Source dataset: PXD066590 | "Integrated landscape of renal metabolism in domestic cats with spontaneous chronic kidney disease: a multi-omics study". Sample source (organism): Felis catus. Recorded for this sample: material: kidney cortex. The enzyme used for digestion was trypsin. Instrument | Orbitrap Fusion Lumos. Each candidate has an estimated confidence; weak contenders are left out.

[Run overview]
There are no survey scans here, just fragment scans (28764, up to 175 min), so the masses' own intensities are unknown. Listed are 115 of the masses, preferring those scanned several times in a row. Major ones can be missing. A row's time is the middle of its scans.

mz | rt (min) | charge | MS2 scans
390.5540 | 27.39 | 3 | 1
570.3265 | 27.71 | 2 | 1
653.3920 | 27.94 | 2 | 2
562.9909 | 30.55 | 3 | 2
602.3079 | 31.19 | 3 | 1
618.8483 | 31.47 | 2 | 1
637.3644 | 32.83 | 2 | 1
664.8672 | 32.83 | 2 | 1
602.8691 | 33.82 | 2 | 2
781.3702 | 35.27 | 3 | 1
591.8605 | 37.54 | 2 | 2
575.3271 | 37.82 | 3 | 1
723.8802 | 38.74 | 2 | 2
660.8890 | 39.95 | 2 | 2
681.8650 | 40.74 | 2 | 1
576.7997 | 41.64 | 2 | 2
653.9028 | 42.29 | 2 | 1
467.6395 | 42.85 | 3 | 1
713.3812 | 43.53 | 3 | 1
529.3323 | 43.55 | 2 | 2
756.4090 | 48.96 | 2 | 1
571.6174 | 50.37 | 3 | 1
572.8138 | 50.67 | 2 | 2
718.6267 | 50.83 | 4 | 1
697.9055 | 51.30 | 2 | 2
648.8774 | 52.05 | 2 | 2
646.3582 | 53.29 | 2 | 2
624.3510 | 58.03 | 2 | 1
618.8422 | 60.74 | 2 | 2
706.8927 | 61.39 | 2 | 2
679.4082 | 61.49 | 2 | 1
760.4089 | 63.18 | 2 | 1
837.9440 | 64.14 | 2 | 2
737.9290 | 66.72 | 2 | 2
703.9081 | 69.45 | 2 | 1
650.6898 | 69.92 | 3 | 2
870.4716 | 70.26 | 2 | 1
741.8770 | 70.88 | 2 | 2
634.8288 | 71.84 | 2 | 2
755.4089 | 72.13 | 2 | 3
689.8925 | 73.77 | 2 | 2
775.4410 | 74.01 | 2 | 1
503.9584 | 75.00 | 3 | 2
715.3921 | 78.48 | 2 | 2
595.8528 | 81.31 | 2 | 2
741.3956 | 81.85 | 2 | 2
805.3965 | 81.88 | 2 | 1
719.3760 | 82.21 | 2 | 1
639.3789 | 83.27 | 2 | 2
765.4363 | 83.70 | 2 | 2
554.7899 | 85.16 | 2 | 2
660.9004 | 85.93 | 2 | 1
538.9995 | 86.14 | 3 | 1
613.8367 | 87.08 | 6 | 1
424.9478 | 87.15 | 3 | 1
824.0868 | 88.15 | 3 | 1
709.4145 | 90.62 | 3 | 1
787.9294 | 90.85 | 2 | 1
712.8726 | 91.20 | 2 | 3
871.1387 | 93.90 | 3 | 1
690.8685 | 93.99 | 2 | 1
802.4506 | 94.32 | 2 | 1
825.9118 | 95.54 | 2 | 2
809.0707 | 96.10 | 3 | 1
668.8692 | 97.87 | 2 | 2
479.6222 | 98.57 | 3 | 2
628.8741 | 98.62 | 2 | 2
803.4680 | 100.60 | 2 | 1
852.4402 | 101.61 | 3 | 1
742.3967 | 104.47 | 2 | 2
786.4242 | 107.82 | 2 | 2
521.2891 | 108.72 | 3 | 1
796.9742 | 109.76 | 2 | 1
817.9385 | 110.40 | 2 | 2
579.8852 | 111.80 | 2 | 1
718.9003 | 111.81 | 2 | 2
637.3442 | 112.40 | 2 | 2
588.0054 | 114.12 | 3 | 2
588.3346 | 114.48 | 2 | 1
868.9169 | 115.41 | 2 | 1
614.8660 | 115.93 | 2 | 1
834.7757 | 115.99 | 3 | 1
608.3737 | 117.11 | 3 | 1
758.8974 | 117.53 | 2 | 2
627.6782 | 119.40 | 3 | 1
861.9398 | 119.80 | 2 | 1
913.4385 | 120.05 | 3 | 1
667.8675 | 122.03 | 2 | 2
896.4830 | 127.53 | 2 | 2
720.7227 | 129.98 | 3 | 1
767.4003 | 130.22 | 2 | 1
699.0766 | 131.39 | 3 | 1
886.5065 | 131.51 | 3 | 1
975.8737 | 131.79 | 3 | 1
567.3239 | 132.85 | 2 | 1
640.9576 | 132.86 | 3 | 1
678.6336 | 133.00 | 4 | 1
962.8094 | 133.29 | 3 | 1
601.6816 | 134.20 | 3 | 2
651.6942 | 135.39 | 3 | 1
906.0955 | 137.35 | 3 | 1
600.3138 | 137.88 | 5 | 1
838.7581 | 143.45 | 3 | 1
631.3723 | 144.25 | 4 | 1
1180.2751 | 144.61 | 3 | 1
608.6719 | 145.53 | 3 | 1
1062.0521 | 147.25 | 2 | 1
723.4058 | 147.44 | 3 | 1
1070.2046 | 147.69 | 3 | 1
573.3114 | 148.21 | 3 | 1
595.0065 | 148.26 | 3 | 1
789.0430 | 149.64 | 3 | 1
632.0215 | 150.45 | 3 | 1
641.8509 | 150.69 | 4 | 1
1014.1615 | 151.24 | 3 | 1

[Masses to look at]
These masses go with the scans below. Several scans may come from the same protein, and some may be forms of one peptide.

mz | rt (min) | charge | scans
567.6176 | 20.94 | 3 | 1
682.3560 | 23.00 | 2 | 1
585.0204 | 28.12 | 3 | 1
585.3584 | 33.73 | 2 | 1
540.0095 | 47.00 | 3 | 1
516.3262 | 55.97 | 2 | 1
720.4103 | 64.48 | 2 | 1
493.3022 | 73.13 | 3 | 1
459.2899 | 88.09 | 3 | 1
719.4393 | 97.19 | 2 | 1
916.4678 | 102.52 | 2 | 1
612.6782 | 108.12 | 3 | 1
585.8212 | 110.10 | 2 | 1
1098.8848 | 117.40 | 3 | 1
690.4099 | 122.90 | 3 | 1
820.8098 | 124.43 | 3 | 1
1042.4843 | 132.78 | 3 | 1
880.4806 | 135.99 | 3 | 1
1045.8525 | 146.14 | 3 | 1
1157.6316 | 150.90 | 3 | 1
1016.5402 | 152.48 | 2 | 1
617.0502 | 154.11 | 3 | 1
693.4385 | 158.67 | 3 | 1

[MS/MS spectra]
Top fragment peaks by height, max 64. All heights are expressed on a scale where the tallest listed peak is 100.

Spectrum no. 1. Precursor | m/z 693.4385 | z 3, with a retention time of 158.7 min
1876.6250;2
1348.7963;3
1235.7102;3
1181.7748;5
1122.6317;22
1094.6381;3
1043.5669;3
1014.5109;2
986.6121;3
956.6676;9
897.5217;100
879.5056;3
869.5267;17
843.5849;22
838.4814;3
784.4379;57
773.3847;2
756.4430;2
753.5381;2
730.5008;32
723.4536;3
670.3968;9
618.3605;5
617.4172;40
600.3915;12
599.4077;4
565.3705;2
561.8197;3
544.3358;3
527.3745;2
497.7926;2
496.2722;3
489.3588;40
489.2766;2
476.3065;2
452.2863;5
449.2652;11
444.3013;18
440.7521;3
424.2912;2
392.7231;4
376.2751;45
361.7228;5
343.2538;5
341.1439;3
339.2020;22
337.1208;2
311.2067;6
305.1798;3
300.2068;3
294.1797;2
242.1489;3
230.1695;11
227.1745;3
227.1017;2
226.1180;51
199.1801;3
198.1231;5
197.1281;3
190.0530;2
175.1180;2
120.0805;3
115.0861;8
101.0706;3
Fragment assignments: 376.2751 -> y1+, 489.3588 -> y2+, 617.4172 -> y3+, 730.5008 -> y4+, 843.5849 -> y5+, 956.6676 -> y6+, 1181.7748 -> y8+, 343.2538 -> b1+, 444.3013 -> b2+, 670.3968 -> b4+, 784.4379 -> b5+, 897.5217 -> b6+, 1122.6317 -> b8+, 1235.7102 -> b9+, 1348.7963 -> b10+, 599.4077 -> y3-H2O+, 600.3915 -> y3-NH3+, 879.5056 -> b6-H2O+, 756.4430 -> a5+, 869.5267 -> a6+, 1094.6381 -> a8+, 198.1231 -> PQ-CO internal, 199.1801 -> IL-CO internal, 226.1180 -> PQ internal, 227.1017 -> PE internal, 227.1745 -> IL internal, 242.1489 -> QI internal, 339.2020 -> LPQ internal, 341.1439 -> PEN internal, 452.2863 -> LPQI internal, 565.3705 -> PQILL internal, 101.0706 -> immonium Q, 230.1695 -> tag ion
Ranking:
1. (tmt)-ITPENLPQILLQLK(tmt) (confidence 99%)
Source protein: Matrin 3 (MATR3, A0ABI7ZM62)

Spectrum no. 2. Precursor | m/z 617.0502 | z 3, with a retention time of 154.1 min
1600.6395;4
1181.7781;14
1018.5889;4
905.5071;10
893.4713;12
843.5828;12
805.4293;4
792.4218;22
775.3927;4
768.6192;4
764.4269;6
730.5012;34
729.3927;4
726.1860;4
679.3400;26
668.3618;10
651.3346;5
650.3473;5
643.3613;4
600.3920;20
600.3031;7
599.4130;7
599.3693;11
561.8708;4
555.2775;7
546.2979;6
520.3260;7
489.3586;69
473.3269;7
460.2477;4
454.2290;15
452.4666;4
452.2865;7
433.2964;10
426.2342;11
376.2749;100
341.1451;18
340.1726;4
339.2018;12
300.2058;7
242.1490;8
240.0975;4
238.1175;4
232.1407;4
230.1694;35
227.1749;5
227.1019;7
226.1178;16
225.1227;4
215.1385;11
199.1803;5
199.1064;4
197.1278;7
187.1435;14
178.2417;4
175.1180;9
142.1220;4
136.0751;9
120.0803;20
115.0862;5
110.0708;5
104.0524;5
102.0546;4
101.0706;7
Compared with scan 1, the neutral mass is about 229.16 Da lighter. Recurring here: that scan's y1+, y2+, y4+, y5+ and y8+. Moved by the same mass: scan 1's b2+ to 215.1385, b5+ to 555.2775, b6+ to 668.3618, b8+ to 893.4713.
Fragment assignments: 376.2749 -> y1+, 489.3586 -> y2+, 730.5012 -> y4+, 843.5828 -> y5+, 1181.7781 -> y8+, 215.1385 -> b2+, 555.2775 -> b5+, 668.3618 -> b6+, 893.4713 -> b8+, 600.3920 -> y3-NH3+, 197.1278 -> b2-H2O+, 650.3473 -> b6-H2O+, 651.3346 -> b6-NH3+, 187.1435 -> a2+, 199.1064 -> TP internal, 199.1803 -> IL-CO internal, 226.1178 -> PQ internal, 227.1019 -> PE internal, 227.1749 -> IL internal, 242.1490 -> QI internal, 339.2018 -> LPQ internal, 341.1451 -> PEN internal, 452.2865 -> LPQI internal, 454.2290 -> PENL internal, 679.3400 -> PENLPQ internal, 101.0706 -> immonium Q, 102.0546 -> immonium E, 230.1694 -> tag ion
Ranking:
1. ITPENLPQILLQLK(tmt) (confidence 99%)
Source protein: Matrin 3 (MATR3, A0ABI7ZM62)

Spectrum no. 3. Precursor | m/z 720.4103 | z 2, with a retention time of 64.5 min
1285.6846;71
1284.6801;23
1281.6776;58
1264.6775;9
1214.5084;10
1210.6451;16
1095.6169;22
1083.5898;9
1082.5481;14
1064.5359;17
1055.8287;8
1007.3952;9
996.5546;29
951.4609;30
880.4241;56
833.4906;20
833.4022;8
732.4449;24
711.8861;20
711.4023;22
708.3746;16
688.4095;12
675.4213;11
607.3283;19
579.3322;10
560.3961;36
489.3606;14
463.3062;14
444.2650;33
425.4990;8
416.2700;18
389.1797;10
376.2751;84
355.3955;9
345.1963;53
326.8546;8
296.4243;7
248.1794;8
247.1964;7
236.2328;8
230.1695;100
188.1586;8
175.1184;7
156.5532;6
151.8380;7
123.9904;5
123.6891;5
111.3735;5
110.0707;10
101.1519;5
Fragment assignments: 376.2751 -> y1+, 489.3606 -> y2+, 560.3961 -> y3+, 675.4213 -> y4+, 732.4449 -> y5+, 833.4906 -> y6+, 996.5546 -> y7+, 1095.6169 -> y8+, 345.1963 -> b1+, 444.2650 -> b2+, 607.3283 -> b3+, 708.3746 -> b4+, 880.4241 -> b6+, 951.4609 -> b7+, 1064.5359 -> b8+, 416.2700 -> a2+, 579.3322 -> a3+, 711.4023 -> precursor-H2O++, 230.1695 -> tag ion
Ranking:
1. (tmt)-DVYTGDALK(tmt) (confidence 99%)
Source protein: Proteasome subunit beta (PSMB1, A0ABI7YW52)

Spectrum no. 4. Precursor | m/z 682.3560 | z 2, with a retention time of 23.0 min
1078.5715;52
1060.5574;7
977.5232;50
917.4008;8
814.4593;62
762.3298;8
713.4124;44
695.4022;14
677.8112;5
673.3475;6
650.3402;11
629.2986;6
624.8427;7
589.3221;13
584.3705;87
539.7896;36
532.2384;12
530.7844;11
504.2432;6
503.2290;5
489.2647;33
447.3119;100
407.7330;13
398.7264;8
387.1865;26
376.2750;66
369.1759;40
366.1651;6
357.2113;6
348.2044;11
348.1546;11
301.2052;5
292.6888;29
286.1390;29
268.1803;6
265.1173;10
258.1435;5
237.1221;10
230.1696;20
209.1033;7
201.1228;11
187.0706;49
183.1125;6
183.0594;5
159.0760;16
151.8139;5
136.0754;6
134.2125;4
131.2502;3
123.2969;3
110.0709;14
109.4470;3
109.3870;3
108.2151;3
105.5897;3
Fragment assignments: no assignments
Ranking: not identified

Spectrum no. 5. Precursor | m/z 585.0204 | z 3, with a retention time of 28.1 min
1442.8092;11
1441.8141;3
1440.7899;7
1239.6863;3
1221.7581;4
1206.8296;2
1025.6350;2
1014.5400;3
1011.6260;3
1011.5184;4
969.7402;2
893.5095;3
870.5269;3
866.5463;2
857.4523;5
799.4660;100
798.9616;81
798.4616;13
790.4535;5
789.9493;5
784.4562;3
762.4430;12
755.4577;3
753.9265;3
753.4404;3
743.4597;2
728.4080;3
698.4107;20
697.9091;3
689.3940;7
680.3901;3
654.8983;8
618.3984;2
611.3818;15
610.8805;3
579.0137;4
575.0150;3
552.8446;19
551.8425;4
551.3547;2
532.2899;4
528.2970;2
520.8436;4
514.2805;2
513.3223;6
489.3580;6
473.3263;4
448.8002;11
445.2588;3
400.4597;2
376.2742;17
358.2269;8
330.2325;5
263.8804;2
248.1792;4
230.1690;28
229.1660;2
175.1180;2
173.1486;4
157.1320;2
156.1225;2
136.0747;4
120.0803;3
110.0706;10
Fragment assignments: 376.2742 -> y1+, 448.8002 -> y3++, 1025.6350 -> y4+, 513.3223 -> y4++, 1221.7581 -> y6+, 611.3818 -> y6++, 654.8983 -> y7++, 698.4107 -> y8++, 358.2269 -> b1+, 445.2588 -> b2+, 532.2899 -> b3+, 728.4080 -> b5+, 857.4523 -> b6+, 689.3940 -> b8++, 514.2805 -> b3-H2O+, 680.3901 -> b8-H2O++, 330.2325 -> a1+, 579.0137 -> precursor-H2O+++, 136.0747 -> immonium Y, 230.1690 -> tag ion
Ranking:
1. (tmt)-QSSPVEYK(tmt)K(tmt) (confidence 99%)
Source protein: Calnexin (CANX, A0ABI7ZKC6)

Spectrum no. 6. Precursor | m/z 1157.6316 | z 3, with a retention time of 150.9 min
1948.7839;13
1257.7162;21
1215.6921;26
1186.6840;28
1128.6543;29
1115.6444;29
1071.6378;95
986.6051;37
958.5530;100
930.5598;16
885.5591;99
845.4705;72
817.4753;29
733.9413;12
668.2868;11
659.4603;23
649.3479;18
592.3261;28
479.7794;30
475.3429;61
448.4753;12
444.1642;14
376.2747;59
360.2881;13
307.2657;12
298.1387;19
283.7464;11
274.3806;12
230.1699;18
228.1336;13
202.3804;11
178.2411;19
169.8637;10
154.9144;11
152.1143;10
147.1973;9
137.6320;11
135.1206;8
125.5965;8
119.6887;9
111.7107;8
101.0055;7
Fragment assignments: 376.2747 -> y1+, 475.3429 -> y2+, 659.4603 -> y4+, 885.5591 -> y6+, 986.6051 -> y7+, 1115.6444 -> y8+, 1186.6840 -> y9+, 1257.7162 -> y10+, 592.3261 -> b3+, 649.3479 -> b4+, 845.4705 -> b6+, 958.5530 -> b7+, 1071.6378 -> b8+, 1128.6543 -> b9+, 1215.6921 -> b10+, 817.4753 -> a6+, 930.5598 -> a7+, 228.1336 -> NI internal, 298.1387 -> PEA internal, 230.1699 -> tag ion
Ranking:
1. (tmt)-SFQGPVLIGSSQGGVNIEDVAAETPEAIVK(tmt) (confidence 99%)
Source protein: Succinate--CoA ligase [ADP-forming] subunit beta, mitochondrial (SUCLA2, A0ABI7ZC75)

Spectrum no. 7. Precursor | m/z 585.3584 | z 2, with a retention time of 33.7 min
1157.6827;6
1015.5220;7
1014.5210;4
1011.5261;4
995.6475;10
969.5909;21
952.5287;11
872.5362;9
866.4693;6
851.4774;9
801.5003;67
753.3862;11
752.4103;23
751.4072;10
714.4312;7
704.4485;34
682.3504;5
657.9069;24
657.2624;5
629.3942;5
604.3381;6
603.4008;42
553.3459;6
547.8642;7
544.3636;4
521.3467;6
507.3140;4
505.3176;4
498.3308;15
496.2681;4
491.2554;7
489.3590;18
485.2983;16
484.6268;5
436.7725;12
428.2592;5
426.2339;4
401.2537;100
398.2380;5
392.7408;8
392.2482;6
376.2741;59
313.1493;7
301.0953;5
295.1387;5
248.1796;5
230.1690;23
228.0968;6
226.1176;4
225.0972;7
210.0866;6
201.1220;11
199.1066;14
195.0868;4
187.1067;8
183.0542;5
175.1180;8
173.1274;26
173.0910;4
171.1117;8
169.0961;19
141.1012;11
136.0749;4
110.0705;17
Fragment assignments: 376.2741 -> y1+, 489.3590 -> y2+, 603.4008 -> y3+, 704.4485 -> y4+, 801.5003 -> y5+, 401.2537 -> y5++, 872.5362 -> y6+, 436.7725 -> y6++, 969.5909 -> y7+, 485.2983 -> y7++, 201.1220 -> b2+, 392.2482 -> y5-H2O++, 392.7408 -> y5-NH3++, 428.2592 -> y6-NH3++, 173.1274 -> a2+, 141.1012 -> PA-CO internal, 169.0961 -> PA internal, 171.1117 -> PT-CO internal, 199.1066 -> PT internal, 295.1387 -> PTN-H2O internal, 313.1493 -> PTN internal, 426.2339 -> PTNL internal, 230.1690 -> tag ion
Ranking:
1. TVPAPTNLK(tmt) (confidence 99%)
Source protein: Collagen type XII alpha 1 chain (COL12A1, A0ABI7XGY5)

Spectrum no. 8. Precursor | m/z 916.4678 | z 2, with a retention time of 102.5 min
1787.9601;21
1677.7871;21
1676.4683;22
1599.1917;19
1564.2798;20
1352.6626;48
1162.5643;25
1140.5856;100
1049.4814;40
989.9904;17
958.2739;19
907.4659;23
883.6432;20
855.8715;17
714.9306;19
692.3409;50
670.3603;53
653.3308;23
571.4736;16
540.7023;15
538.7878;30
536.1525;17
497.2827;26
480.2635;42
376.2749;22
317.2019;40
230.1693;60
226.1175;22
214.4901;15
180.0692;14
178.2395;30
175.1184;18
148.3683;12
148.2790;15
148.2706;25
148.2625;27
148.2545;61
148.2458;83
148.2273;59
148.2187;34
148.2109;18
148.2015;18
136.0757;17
Fragment assignments: 175.1184 -> y1+, 670.3603 -> y7+, 1140.5856 -> y11+, 1352.6626 -> y13+, 317.2019 -> b1+, 480.2635 -> b2+, 692.3409 -> b4+, 1049.4814 -> b7+, 1162.5643 -> b8+, 653.3308 -> y7-NH3+, 907.4659 -> precursor-H2O++, 136.0757 -> immonium Y, 230.1693 -> tag ion
Ranking:
1. (tmt)-SYPDGWNLPGGGVQR (confidence 90%)
Source protein: Folate hydrolase 1 (FOLH1, A0ABI7Y0K5)

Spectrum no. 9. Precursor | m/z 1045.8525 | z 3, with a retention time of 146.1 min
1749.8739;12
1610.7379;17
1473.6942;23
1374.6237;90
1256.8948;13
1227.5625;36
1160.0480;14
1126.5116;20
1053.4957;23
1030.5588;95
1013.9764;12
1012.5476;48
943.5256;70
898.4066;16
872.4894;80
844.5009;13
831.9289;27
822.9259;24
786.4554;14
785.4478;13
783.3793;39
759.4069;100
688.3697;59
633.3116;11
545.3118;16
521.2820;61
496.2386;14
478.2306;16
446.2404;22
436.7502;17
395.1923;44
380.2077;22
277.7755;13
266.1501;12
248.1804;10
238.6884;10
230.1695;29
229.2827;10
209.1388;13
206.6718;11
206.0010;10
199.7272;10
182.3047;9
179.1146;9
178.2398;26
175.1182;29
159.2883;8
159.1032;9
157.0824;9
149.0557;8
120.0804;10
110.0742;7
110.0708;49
Fragment assignments: 175.1182 -> y1+, 521.2820 -> y4+, 783.3793 -> y6+, 898.4066 -> y7+, 1126.5116 -> y9+, 1227.5625 -> y10+, 1374.6237 -> y11+, 1473.6942 -> y12+, 1053.4957 -> y18++, 446.2404 -> b2+, 688.3697 -> b4+, 759.4069 -> b5+, 872.4894 -> b6+, 943.5256 -> b7+, 1030.5588 -> b8+, 831.9289 -> b14++, 1012.5476 -> b8-H2O+, 822.9259 -> b14-H2O++, 266.1501 -> PPA internal, 395.1923 -> PPAE internal, 496.2386 -> PPAET internal, 110.0708 -> immonium H, 120.0804 -> immonium F, 230.1695 -> tag ion
Ranking:
1. (tmt)-SELEAIASPPAETHVFTVEDFDAFQR (confidence 99%)
Source protein: Collagen type XII alpha 1 chain (COL12A1, A0ABI7XGY5)

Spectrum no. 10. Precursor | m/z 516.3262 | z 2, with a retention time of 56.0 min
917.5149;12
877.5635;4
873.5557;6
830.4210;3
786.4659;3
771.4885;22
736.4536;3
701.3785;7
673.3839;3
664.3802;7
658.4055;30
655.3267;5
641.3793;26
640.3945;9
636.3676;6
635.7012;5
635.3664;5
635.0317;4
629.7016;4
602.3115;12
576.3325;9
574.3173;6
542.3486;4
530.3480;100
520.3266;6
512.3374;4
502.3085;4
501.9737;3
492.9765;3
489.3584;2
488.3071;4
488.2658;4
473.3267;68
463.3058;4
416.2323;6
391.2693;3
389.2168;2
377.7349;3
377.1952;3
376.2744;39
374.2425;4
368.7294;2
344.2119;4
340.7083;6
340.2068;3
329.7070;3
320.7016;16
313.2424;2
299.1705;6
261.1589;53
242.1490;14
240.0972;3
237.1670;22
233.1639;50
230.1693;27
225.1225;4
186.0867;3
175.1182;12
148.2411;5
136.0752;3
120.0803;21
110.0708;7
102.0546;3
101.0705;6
Fragment assignments: 376.2744 -> y1+, 473.3267 -> y2+, 530.3480 -> y3+, 658.4055 -> y4+, 329.7070 -> y4++, 771.4885 -> y5+, 261.1589 -> b2+, 374.2425 -> b3+, 512.3374 -> y3-H2O+, 640.3945 -> y4-H2O+, 641.3793 -> y4-NH3+, 377.7349 -> y5-NH3++, 233.1639 -> a2+, 186.0867 -> QG internal, 242.1490 -> LQ internal, 299.1705 -> LQG internal, 389.2168 -> FLQ internal, 101.0705 -> immonium Q, 120.0803 -> immonium F, 230.1693 -> tag ion
Ranking:
1. LFLQGPK(tmt) (confidence 98%)
Source protein: pyruvate carboxylase (PC, A0ABI8ASF2)

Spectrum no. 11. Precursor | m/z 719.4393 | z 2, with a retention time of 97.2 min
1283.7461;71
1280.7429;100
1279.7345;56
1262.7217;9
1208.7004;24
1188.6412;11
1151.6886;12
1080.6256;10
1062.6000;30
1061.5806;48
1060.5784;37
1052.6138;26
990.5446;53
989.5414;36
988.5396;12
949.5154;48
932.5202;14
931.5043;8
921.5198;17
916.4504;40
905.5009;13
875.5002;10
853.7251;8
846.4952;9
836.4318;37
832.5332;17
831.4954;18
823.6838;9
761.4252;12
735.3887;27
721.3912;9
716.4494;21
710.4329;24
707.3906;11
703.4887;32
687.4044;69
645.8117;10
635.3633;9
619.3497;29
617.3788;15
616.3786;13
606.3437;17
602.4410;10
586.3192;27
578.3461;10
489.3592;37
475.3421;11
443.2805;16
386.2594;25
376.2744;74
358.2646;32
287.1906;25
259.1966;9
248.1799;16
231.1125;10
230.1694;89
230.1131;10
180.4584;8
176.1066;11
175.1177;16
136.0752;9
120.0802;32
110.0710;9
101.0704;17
Fragment assignments: 376.2744 -> y1+, 489.3592 -> y2+, 602.4410 -> y3+, 703.4887 -> y4+, 832.5332 -> y5+, 1052.6138 -> y7+, 1151.6886 -> y8+, 287.1906 -> b1+, 386.2594 -> b2+, 443.2805 -> b3+, 606.3437 -> b4+, 735.3887 -> b5+, 836.4318 -> b6+, 949.5154 -> b7+, 1062.6000 -> b8+, 931.5043 -> b7-H2O+, 259.1966 -> a1+, 358.2646 -> a2+, 578.3461 -> a4+, 707.3906 -> a5+, 921.5198 -> a7+, 710.4329 -> precursor-H2O++, 136.0752 -> immonium Y, 230.1694 -> tag ion
Ranking:
1. (tmt)-GVGYETILK(tmt) (confidence 99%)
Source protein: G-protein coupled receptors family 3 profile domain-containing protein (GPRC5C, A0ABI8AC25)

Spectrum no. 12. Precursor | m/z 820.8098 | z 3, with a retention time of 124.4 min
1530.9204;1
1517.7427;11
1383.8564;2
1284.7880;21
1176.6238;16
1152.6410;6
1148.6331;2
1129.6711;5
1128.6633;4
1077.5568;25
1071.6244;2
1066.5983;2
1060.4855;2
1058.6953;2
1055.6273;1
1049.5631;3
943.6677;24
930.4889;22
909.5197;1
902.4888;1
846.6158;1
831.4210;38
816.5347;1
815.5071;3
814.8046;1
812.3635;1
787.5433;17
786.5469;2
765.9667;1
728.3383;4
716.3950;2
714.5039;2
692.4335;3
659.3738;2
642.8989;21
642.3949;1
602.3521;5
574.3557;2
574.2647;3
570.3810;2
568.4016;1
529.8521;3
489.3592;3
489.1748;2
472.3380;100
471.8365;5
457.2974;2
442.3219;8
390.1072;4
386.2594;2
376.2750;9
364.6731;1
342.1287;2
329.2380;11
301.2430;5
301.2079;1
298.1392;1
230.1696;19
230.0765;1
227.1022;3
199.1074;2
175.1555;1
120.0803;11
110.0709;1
Fragment assignments: 376.2750 -> y1+, 489.3592 -> y2+, 846.6158 -> y3+, 943.6677 -> y4+, 472.3380 -> y4++, 1058.6953 -> y5+, 529.8521 -> y5++, 1284.7880 -> y7+, 642.8989 -> y7++, 1383.8564 -> y8+, 692.4335 -> y8++, 1530.9204 -> y9+, 765.9667 -> y9++, 815.5071 -> y10++, 1066.5983 -> y15++, 329.2380 -> b1+, 442.3219 -> b2+, 602.3521 -> b3+, 659.3738 -> b4+, 716.3950 -> b5+, 831.4210 -> b6+, 930.4889 -> b7+, 1077.5568 -> b8+, 1176.6238 -> b9+, 1517.7427 -> b12+, 301.2430 -> a1+, 574.3557 -> a3+, 902.4888 -> a7+, 1049.5631 -> a8+, 1148.6331 -> a9+, 814.8046 -> precursor-H2O+++, 199.1074 -> PE-CO internal, 227.1022 -> PE internal, 230.0765 -> GGD internal, 342.1287 -> PED internal, 390.1072 -> C(cam)GGD internal, 568.4016 -> PK(tmt)L internal, 909.5197 -> PEDPK(tmt)L internal, 120.0803 -> immonium F, 230.1696 -> tag ion
Ranking:
1. (tmt)-VLC(cam)GGDVFVPEDPK(tmt)LK(tmt) (confidence 99%)
Source protein: Aldehyde dehydrogenase domain-containing protein (ALDH9A1, A0ABI7W1M2)

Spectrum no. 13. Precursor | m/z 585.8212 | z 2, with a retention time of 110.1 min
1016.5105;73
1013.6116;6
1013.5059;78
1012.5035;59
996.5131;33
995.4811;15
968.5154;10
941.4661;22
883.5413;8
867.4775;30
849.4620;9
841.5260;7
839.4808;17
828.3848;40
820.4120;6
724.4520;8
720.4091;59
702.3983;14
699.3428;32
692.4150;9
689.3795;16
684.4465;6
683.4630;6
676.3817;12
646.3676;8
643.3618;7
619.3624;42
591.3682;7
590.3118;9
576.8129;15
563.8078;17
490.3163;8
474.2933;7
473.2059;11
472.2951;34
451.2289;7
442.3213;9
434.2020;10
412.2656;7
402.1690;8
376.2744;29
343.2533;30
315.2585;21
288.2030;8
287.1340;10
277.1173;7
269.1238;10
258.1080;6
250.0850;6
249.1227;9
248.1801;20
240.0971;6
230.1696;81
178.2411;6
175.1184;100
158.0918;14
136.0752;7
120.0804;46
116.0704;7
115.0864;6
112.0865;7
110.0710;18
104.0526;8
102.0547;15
Fragment assignments: 175.1184 -> y1+, 451.2289 -> y3+, 699.3428 -> y5+, 828.3848 -> y6+, 343.2533 -> b1+, 472.2951 -> b2+, 619.3624 -> b3+, 720.4091 -> b4+, 867.4775 -> b5+, 996.5131 -> b6+, 158.0918 -> y1-NH3+, 287.1340 -> y2-NH3+, 434.2020 -> y3-NH3+, 702.3983 -> b4-H2O+, 849.4620 -> b5-H2O+, 315.2585 -> a1+, 591.3682 -> a3+, 692.4150 -> a4+, 839.4808 -> a5+, 576.8129 -> precursor-H2O++, 249.1227 -> FT internal, 277.1173 -> EF internal, 102.0547 -> immonium E, 112.0865 -> immonium R-NH3, 120.0804 -> immonium F, 230.1696 -> tag ion
Ranking:
1. (tmt)-IEFTFER (confidence 99%)
Source protein: AP-1 complex subunit gamma (AP1G1, A0ABI7WC05)

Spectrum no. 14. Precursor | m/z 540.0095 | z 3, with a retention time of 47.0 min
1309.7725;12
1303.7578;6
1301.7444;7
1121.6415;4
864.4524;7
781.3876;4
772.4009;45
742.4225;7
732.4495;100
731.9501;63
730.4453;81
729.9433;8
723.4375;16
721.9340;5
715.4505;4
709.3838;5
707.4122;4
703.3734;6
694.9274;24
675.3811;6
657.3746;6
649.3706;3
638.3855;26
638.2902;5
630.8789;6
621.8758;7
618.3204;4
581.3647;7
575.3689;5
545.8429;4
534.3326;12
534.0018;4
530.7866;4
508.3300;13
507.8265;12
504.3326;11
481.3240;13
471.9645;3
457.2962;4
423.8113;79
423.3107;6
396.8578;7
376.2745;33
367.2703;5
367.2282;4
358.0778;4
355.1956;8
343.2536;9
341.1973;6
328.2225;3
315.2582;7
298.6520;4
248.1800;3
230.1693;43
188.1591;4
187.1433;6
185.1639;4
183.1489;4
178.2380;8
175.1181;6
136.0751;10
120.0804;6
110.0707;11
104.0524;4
Fragment assignments: 376.2745 -> y1+, 367.2703 -> y2++, 423.8113 -> y3++, 481.3240 -> y4++, 545.8429 -> y5++, 581.3647 -> y6++, 638.3855 -> y7++, 343.2536 -> b1+, 457.2962 -> b2+, 657.3746 -> b4+, 772.4009 -> b5+, 621.8758 -> b7++, 315.2582 -> a1+, 534.0018 -> precursor-H2O+++, 534.3326 -> precursor-NH3+++, 230.1693 -> tag ion
Ranking:
1. (tmt)-LNAEDIK(tmt)K(tmt) (confidence 99%)
Source protein: ATP-citrate synthase (ACLY, A0ABI8A244)

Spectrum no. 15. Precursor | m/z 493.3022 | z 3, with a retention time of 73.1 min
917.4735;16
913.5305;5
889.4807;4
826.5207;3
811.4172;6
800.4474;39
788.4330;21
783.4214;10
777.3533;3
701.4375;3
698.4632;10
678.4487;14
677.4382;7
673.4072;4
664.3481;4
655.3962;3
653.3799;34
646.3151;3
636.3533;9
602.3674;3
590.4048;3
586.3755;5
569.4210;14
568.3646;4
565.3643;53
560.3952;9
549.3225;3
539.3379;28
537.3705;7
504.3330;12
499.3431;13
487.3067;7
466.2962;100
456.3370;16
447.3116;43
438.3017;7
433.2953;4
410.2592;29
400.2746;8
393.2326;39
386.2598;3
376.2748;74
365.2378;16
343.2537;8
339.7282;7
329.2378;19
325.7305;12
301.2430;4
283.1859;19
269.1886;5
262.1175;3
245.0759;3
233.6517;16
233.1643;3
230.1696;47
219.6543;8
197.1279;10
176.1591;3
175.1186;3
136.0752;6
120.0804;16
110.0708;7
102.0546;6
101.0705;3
Fragment assignments: 376.2748 -> y1+, 539.3379 -> y2+, 653.3799 -> y3+, 800.4474 -> y4+, 913.5305 -> y5+, 329.2378 -> b1+, 466.2962 -> b2+, 233.6517 -> b2++, 565.3643 -> b3+, 283.1859 -> b3++, 678.4487 -> b4+, 339.7282 -> b4++, 636.3533 -> y3-NH3+, 783.4214 -> y4-NH3+, 301.2430 -> a1+, 438.3017 -> a2+, 537.3705 -> a3+, 262.1175 -> FN internal, 110.0708 -> immonium H, 120.0804 -> immonium F, 136.0752 -> immonium Y, 230.1696 -> tag ion
Ranking:
1. (tmt)-VHVIFNYK(tmt) (confidence 99%)
Source protein: Calreticulin (CALR, A0ABI8ARZ6)

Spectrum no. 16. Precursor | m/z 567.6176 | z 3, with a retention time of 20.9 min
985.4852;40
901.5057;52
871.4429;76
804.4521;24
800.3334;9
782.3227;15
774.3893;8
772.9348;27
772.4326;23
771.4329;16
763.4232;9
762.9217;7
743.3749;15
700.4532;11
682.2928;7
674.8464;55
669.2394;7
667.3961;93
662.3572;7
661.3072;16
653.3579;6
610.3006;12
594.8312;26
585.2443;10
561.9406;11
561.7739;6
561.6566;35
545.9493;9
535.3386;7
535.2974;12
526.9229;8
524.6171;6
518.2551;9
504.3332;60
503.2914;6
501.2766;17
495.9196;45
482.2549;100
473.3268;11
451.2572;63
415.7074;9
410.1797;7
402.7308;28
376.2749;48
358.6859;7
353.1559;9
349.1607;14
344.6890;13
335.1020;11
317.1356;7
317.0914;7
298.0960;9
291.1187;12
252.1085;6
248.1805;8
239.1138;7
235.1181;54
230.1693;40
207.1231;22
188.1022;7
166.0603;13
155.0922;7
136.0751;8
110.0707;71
Fragment assignments: 376.2749 -> y1+, 504.3332 -> y2+, 667.3961 -> y3+, 804.4521 -> y4+, 402.7308 -> y4++, 901.5057 -> y5+, 451.2572 -> y5++, 594.8312 -> y8++, 674.8464 -> y9++, 743.3749 -> y10++, 495.9196 -> y10+++, 353.1559 -> b3+, 800.3334 -> b7+, 669.2394 -> b6-H2O+, 782.3227 -> b7-H2O+, 188.1022 -> a2+, 561.9406 -> precursor-NH3+++, 207.1231 -> PH-CO internal, 235.1181 -> PH internal, 239.1138 -> TH internal, 298.0960 -> HC(cam) internal, 317.0914 -> C(cam)SS-H2O internal, 335.1020 -> C(cam)SS internal, 110.0707 -> immonium H, 136.0751 -> immonium Y, 230.1693 -> tag ion
Ranking:
1. NTHC(cam)SSLPHYQK(tmt) (confidence 99%)
Source protein: Matrin 3 (MATR3, A0ABI7ZM62)

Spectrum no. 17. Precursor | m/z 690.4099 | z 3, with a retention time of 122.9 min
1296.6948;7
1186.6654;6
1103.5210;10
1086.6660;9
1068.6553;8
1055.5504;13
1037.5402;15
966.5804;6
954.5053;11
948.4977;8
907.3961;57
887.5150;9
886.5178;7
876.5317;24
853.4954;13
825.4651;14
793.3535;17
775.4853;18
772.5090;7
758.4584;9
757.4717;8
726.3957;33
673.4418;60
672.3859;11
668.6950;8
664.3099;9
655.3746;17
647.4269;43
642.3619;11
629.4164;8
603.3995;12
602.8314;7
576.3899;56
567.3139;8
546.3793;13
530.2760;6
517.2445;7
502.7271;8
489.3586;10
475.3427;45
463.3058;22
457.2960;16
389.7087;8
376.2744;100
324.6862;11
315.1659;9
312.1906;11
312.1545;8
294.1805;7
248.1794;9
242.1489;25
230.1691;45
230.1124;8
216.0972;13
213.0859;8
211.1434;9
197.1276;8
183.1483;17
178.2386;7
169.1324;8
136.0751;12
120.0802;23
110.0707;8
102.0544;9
Fragment assignments: no assignments
Ranking: none found

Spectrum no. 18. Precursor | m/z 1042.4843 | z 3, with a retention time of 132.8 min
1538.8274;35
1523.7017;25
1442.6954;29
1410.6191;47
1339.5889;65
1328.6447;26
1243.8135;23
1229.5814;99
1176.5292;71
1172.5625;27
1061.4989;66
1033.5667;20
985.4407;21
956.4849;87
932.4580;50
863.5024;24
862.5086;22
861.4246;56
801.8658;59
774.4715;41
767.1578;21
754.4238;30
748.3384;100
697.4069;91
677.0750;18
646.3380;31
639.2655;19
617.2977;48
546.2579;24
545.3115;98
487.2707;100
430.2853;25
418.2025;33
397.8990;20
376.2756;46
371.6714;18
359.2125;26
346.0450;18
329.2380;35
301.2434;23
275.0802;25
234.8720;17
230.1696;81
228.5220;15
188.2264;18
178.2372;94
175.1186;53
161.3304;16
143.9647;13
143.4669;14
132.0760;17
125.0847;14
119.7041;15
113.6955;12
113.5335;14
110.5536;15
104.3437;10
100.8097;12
Fragment assignments: 175.1186 -> y1+, 418.2025 -> y3+, 546.2579 -> y4+, 617.2977 -> y5+, 748.3384 -> y6+, 861.4246 -> y7+, 932.4580 -> y8+, 1061.4989 -> y9+, 1176.5292 -> y10+, 1339.5889 -> y11+, 1410.6191 -> y12+, 1523.7017 -> y13+, 487.2707 -> b2+, 697.4069 -> b4+, 754.4238 -> b5+, 956.4849 -> b7+, 1172.5625 -> b9+, 1229.5814 -> b10+, 1328.6447 -> b11+, 1442.6954 -> b12+, 275.0802 -> NC(cam) internal, 230.1696 -> tag ion
Ranking:
1. (tmt)-QEPLGSDSEGVNC(cam)LAYDEAIMAQQDR (confidence 99%)
Source protein: Ubiquitin thioesterase (OTUB1, A0ABI8AJF0)

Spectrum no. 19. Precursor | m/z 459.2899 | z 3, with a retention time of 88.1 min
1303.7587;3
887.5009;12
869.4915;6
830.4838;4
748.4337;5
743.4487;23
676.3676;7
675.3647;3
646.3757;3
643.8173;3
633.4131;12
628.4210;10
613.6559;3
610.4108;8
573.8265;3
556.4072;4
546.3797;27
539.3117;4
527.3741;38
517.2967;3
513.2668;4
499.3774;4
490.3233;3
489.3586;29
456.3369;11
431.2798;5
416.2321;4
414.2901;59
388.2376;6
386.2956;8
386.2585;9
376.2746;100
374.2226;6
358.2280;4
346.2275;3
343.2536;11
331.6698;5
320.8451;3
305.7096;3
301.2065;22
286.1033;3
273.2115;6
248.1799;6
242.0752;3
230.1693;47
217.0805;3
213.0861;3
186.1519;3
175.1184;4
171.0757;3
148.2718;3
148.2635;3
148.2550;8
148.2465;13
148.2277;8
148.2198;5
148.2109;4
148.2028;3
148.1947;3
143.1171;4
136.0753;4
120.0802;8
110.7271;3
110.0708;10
Fragment assignments: 376.2746 -> y1+, 489.3586 -> y2+, 546.3797 -> y3+, 633.4131 -> y4+, 748.4337 -> y5+, 301.2065 -> b1+, 414.2901 -> b2+, 527.3741 -> b3+, 628.4210 -> b4+, 743.4487 -> b5+, 830.4838 -> b6+, 887.5009 -> b7+, 610.4108 -> b4-H2O+, 869.4915 -> b7-H2O+, 273.2115 -> a1+, 386.2956 -> a2+, 499.3774 -> a3+, 217.0805 -> TD internal, 230.1693 -> tag ion
Ranking:
1. (tmt)-ALITDSGLK(tmt) (confidence 99%)
Source protein: Succinate--CoA ligase [ADP-forming] subunit beta, mitochondrial (SUCLA2, A0ABI7ZC75)

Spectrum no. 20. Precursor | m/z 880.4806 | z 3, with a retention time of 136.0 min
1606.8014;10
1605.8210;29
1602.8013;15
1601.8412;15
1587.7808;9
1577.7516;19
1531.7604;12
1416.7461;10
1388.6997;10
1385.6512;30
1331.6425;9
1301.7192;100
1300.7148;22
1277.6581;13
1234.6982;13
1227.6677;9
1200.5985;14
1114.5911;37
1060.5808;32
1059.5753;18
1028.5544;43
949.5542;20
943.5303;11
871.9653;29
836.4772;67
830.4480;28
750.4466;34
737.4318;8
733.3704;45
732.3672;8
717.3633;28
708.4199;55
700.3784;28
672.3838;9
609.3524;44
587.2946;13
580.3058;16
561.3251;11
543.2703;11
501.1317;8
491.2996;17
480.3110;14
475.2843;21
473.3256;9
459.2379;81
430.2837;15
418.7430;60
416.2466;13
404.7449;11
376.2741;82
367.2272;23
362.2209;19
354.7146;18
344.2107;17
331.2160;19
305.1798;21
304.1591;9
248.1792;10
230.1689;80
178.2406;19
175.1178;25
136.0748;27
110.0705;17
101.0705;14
Fragment assignments: 175.1178 -> y1+, 304.1591 -> y2+, 580.3058 -> y4+, 717.3633 -> y5+, 830.4480 -> y6+, 943.5303 -> y7+, 1114.5911 -> y9+, 1277.6581 -> y10+, 1577.7516 -> y13+, 367.2272 -> b1+, 480.3110 -> b2+, 609.3524 -> b3+, 305.1798 -> b3++, 708.4199 -> b4+, 354.7146 -> b4++, 836.4772 -> b5+, 418.7430 -> b5++, 949.5542 -> b6+, 475.2843 -> b6++, 1234.6982 -> b9+, 1388.6997 -> y11-NH3+, 101.0705 -> immonium Q, 110.0705 -> immonium H, 136.0748 -> immonium Y, 230.1689 -> tag ion
Ranking:
1. (tmt)-HIEVQILGDQYGNILHLYER (confidence 90%)
Source protein: pyruvate carboxylase (PC, A0ABI8ASF2)
Probably co-isolated: (tmt)-TVMGDFGSFVDK(tmt), charge 2, m/z 880.97; its peaks: 376.2741 -> y1+, 430.2837 -> b2+, 491.2996 -> y2+, 561.3251 -> b3+, 733.3704 -> b5+, 737.4318 -> y4+, 1028.5544 -> y7+, 1200.5985 -> y9+, 1331.6425 -> y10+, 1385.6512 -> b11+

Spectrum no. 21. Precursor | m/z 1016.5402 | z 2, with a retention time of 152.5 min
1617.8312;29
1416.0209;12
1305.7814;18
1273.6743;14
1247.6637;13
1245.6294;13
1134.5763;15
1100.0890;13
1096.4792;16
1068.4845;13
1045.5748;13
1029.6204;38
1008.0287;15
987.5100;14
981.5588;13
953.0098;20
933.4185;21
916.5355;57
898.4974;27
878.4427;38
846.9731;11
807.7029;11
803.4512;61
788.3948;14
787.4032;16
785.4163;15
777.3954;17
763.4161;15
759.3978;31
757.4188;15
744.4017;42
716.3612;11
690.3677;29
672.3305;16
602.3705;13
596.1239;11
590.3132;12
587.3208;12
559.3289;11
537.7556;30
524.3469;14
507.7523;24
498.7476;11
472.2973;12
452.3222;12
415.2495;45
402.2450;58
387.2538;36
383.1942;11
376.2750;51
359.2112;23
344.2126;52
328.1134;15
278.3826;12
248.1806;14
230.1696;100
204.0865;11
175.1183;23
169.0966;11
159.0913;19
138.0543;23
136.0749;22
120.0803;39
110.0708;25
Fragment assignments: 175.1183 -> y1+, 402.2450 -> y4+, 759.3978 -> y7+, 987.5100 -> y9+, 1134.5763 -> y10+, 1247.6637 -> y11+, 1617.8312 -> y14+, 344.2126 -> b1+, 415.2495 -> b2+, 672.3305 -> b4+, 785.4163 -> b5+, 898.4974 -> b6+, 1045.5748 -> b7+, 1273.6743 -> b9+, 387.2538 -> a2+, 757.4188 -> a5+, 1008.0287 -> precursor-NH3++, 120.0803 -> immonium F, 230.1696 -> tag ion
Ranking:
1. (tmt)-NAPC(cam)ILFIDEIDAVGR (confidence 99%)
Source protein: AAA+ ATPase domain-containing protein (AFG3L2, A0ABI7W9F3)

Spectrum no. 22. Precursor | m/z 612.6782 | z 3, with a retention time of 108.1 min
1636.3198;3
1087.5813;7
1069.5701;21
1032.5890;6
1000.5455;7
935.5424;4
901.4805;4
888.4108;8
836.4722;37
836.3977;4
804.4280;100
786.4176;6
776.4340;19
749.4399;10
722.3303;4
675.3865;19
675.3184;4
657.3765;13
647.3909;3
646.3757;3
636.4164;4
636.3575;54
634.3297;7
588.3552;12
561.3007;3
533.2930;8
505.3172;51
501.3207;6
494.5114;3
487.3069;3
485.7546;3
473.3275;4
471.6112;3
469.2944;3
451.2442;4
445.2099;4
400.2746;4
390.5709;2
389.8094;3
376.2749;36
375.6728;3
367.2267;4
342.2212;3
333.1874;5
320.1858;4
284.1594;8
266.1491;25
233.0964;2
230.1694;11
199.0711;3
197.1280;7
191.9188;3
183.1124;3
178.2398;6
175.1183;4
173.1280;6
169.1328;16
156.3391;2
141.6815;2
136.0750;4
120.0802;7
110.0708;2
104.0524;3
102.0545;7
Fragment assignments: 376.2749 -> y1+, 505.3172 -> y2+, 636.3575 -> y3+, 749.4399 -> y4+, 836.4722 -> y5+, 935.5424 -> y6+, 1032.5890 -> y7+, 400.2746 -> b2+, 501.3207 -> b3+, 588.3552 -> b4+, 675.3865 -> b5+, 804.4280 -> b6+, 901.4805 -> b7+, 1000.5455 -> b8+, 1087.5813 -> b9+, 487.3069 -> y2-H2O+, 657.3765 -> b5-H2O+, 786.4176 -> b6-H2O+, 1069.5701 -> b9-H2O+, 473.3275 -> a3+, 647.3909 -> a5+, 776.4340 -> a6+, 169.1328 -> PV-CO internal, 197.1280 -> PV internal, 266.1491 -> PVS-H2O internal, 284.1594 -> PVS internal, 102.0545 -> immonium E, 104.0524 -> immonium M, 230.1694 -> tag ion
Ranking:
1. (tmt)-GLTSSEPVSIMEK(tmt) (confidence 99%)
Source protein: Collagen type XII alpha 1 chain (COL12A1, A0ABI7XGY5)

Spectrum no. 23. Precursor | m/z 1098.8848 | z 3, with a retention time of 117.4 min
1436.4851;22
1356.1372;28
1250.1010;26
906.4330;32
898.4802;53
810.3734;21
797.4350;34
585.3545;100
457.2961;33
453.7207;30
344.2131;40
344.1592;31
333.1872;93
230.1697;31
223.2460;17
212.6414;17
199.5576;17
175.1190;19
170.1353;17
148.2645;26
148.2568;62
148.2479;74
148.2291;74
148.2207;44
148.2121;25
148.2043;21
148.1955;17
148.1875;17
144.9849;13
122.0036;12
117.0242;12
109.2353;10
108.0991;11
Fragment assignments: 175.1190 -> y1+, 333.1872 -> y3+, 906.4330 -> y9+, 453.7207 -> y9++, 344.2131 -> b1+, 457.2961 -> b2+, 585.3545 -> b3+, 797.4350 -> b5+, 898.4802 -> b6+, 810.3734 -> y16-H2O++, 230.1697 -> tag ion
Ranking:
1. (tmt)-NLQPDTPYTVTVVPVYAEGDGGRTSDTGR (confidence 90%)
Source protein: Collagen type XII alpha 1 chain (COL12A1, A0ABI7XGY5)

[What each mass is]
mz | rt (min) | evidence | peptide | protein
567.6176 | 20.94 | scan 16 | NTHC(cam)SSLPHYQK(tmt) | MATR3
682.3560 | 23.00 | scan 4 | unassigned | -
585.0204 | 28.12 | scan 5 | (tmt)-QSSPVEYK(tmt)K(tmt) | CANX
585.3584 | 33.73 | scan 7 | TVPAPTNLK(tmt) | COL12A1
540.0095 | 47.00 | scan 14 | (tmt)-LNAEDIK(tmt)K(tmt) | ACLY
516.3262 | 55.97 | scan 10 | LFLQGPK(tmt) | pyruvate carboxylase (A0ABI8ASF2)
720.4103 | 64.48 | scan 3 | (tmt)-DVYTGDALK(tmt) | PSMB1
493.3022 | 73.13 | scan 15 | (tmt)-VHVIFNYK(tmt) | CALR
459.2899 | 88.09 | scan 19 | (tmt)-ALITDSGLK(tmt) | SUCLA2
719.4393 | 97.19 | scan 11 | (tmt)-GVGYETILK(tmt) | GPRC5C
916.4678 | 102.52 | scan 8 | (tmt)-SYPDGWNLPGGGVQR | FOLH1
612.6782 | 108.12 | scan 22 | (tmt)-GLTSSEPVSIMEK(tmt) | COL12A1
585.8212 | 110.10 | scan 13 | (tmt)-IEFTFER | AP1G1
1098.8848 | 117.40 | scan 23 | (tmt)-NLQPDTPYTVTVVPVYAEGDGGRTSDTGR | COL12A1
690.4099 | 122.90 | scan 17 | unassigned | -
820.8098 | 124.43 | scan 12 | (tmt)-VLC(cam)GGDVFVPEDPK(tmt)LK(tmt) | ALDH9A1
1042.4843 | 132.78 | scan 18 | (tmt)-QEPLGSDSEGVNC(cam)LAYDEAIMAQQDR | OTUB1
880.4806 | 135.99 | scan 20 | (tmt)-HIEVQILGDQYGNILHLYER | pyruvate carboxylase (A0ABI8ASF2)
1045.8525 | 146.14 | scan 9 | (tmt)-SELEAIASPPAETHVFTVEDFDAFQR | COL12A1
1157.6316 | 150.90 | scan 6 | (tmt)-SFQGPVLIGSSQGGVNIEDVAAETPEAIVK(tmt) | SUCLA2
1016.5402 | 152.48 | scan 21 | (tmt)-NAPC(cam)ILFIDEIDAVGR | AFG3L2
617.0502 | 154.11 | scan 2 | ITPENLPQILLQLK(tmt) | MATR3
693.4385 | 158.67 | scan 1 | (tmt)-ITPENLPQILLQLK(tmt) | MATR3

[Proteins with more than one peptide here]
- Scans 1, 2 and 16: 2 peptides of Matrin 3 (MATR3, A0ABI7ZM62). These scans cover residues 133-146 and 868-879 of its 897 residues.
- Scans 6 and 19: 2 peptides of Succinate--CoA ligase [ADP-forming] subunit beta, mitochondrial (SUCLA2, A0ABI7ZC75). These scans cover residues 180-209 and 422-430 of its 467 residues.
- Scans 7, 9, 22 and 23: 4 peptides of Collagen type XII alpha 1 chain (COL12A1, A0ABI7XGY5). These scans cover residues 409-421, 582-607, 1653-1661 and 1901-1929 of its 3062 residues.
- Scans 10 and 20: 2 peptides of pyruvate carboxylase (PC, A0ABI8ASF2). These scans cover residues 309-328 and 1102-1108 of its 1243 residues.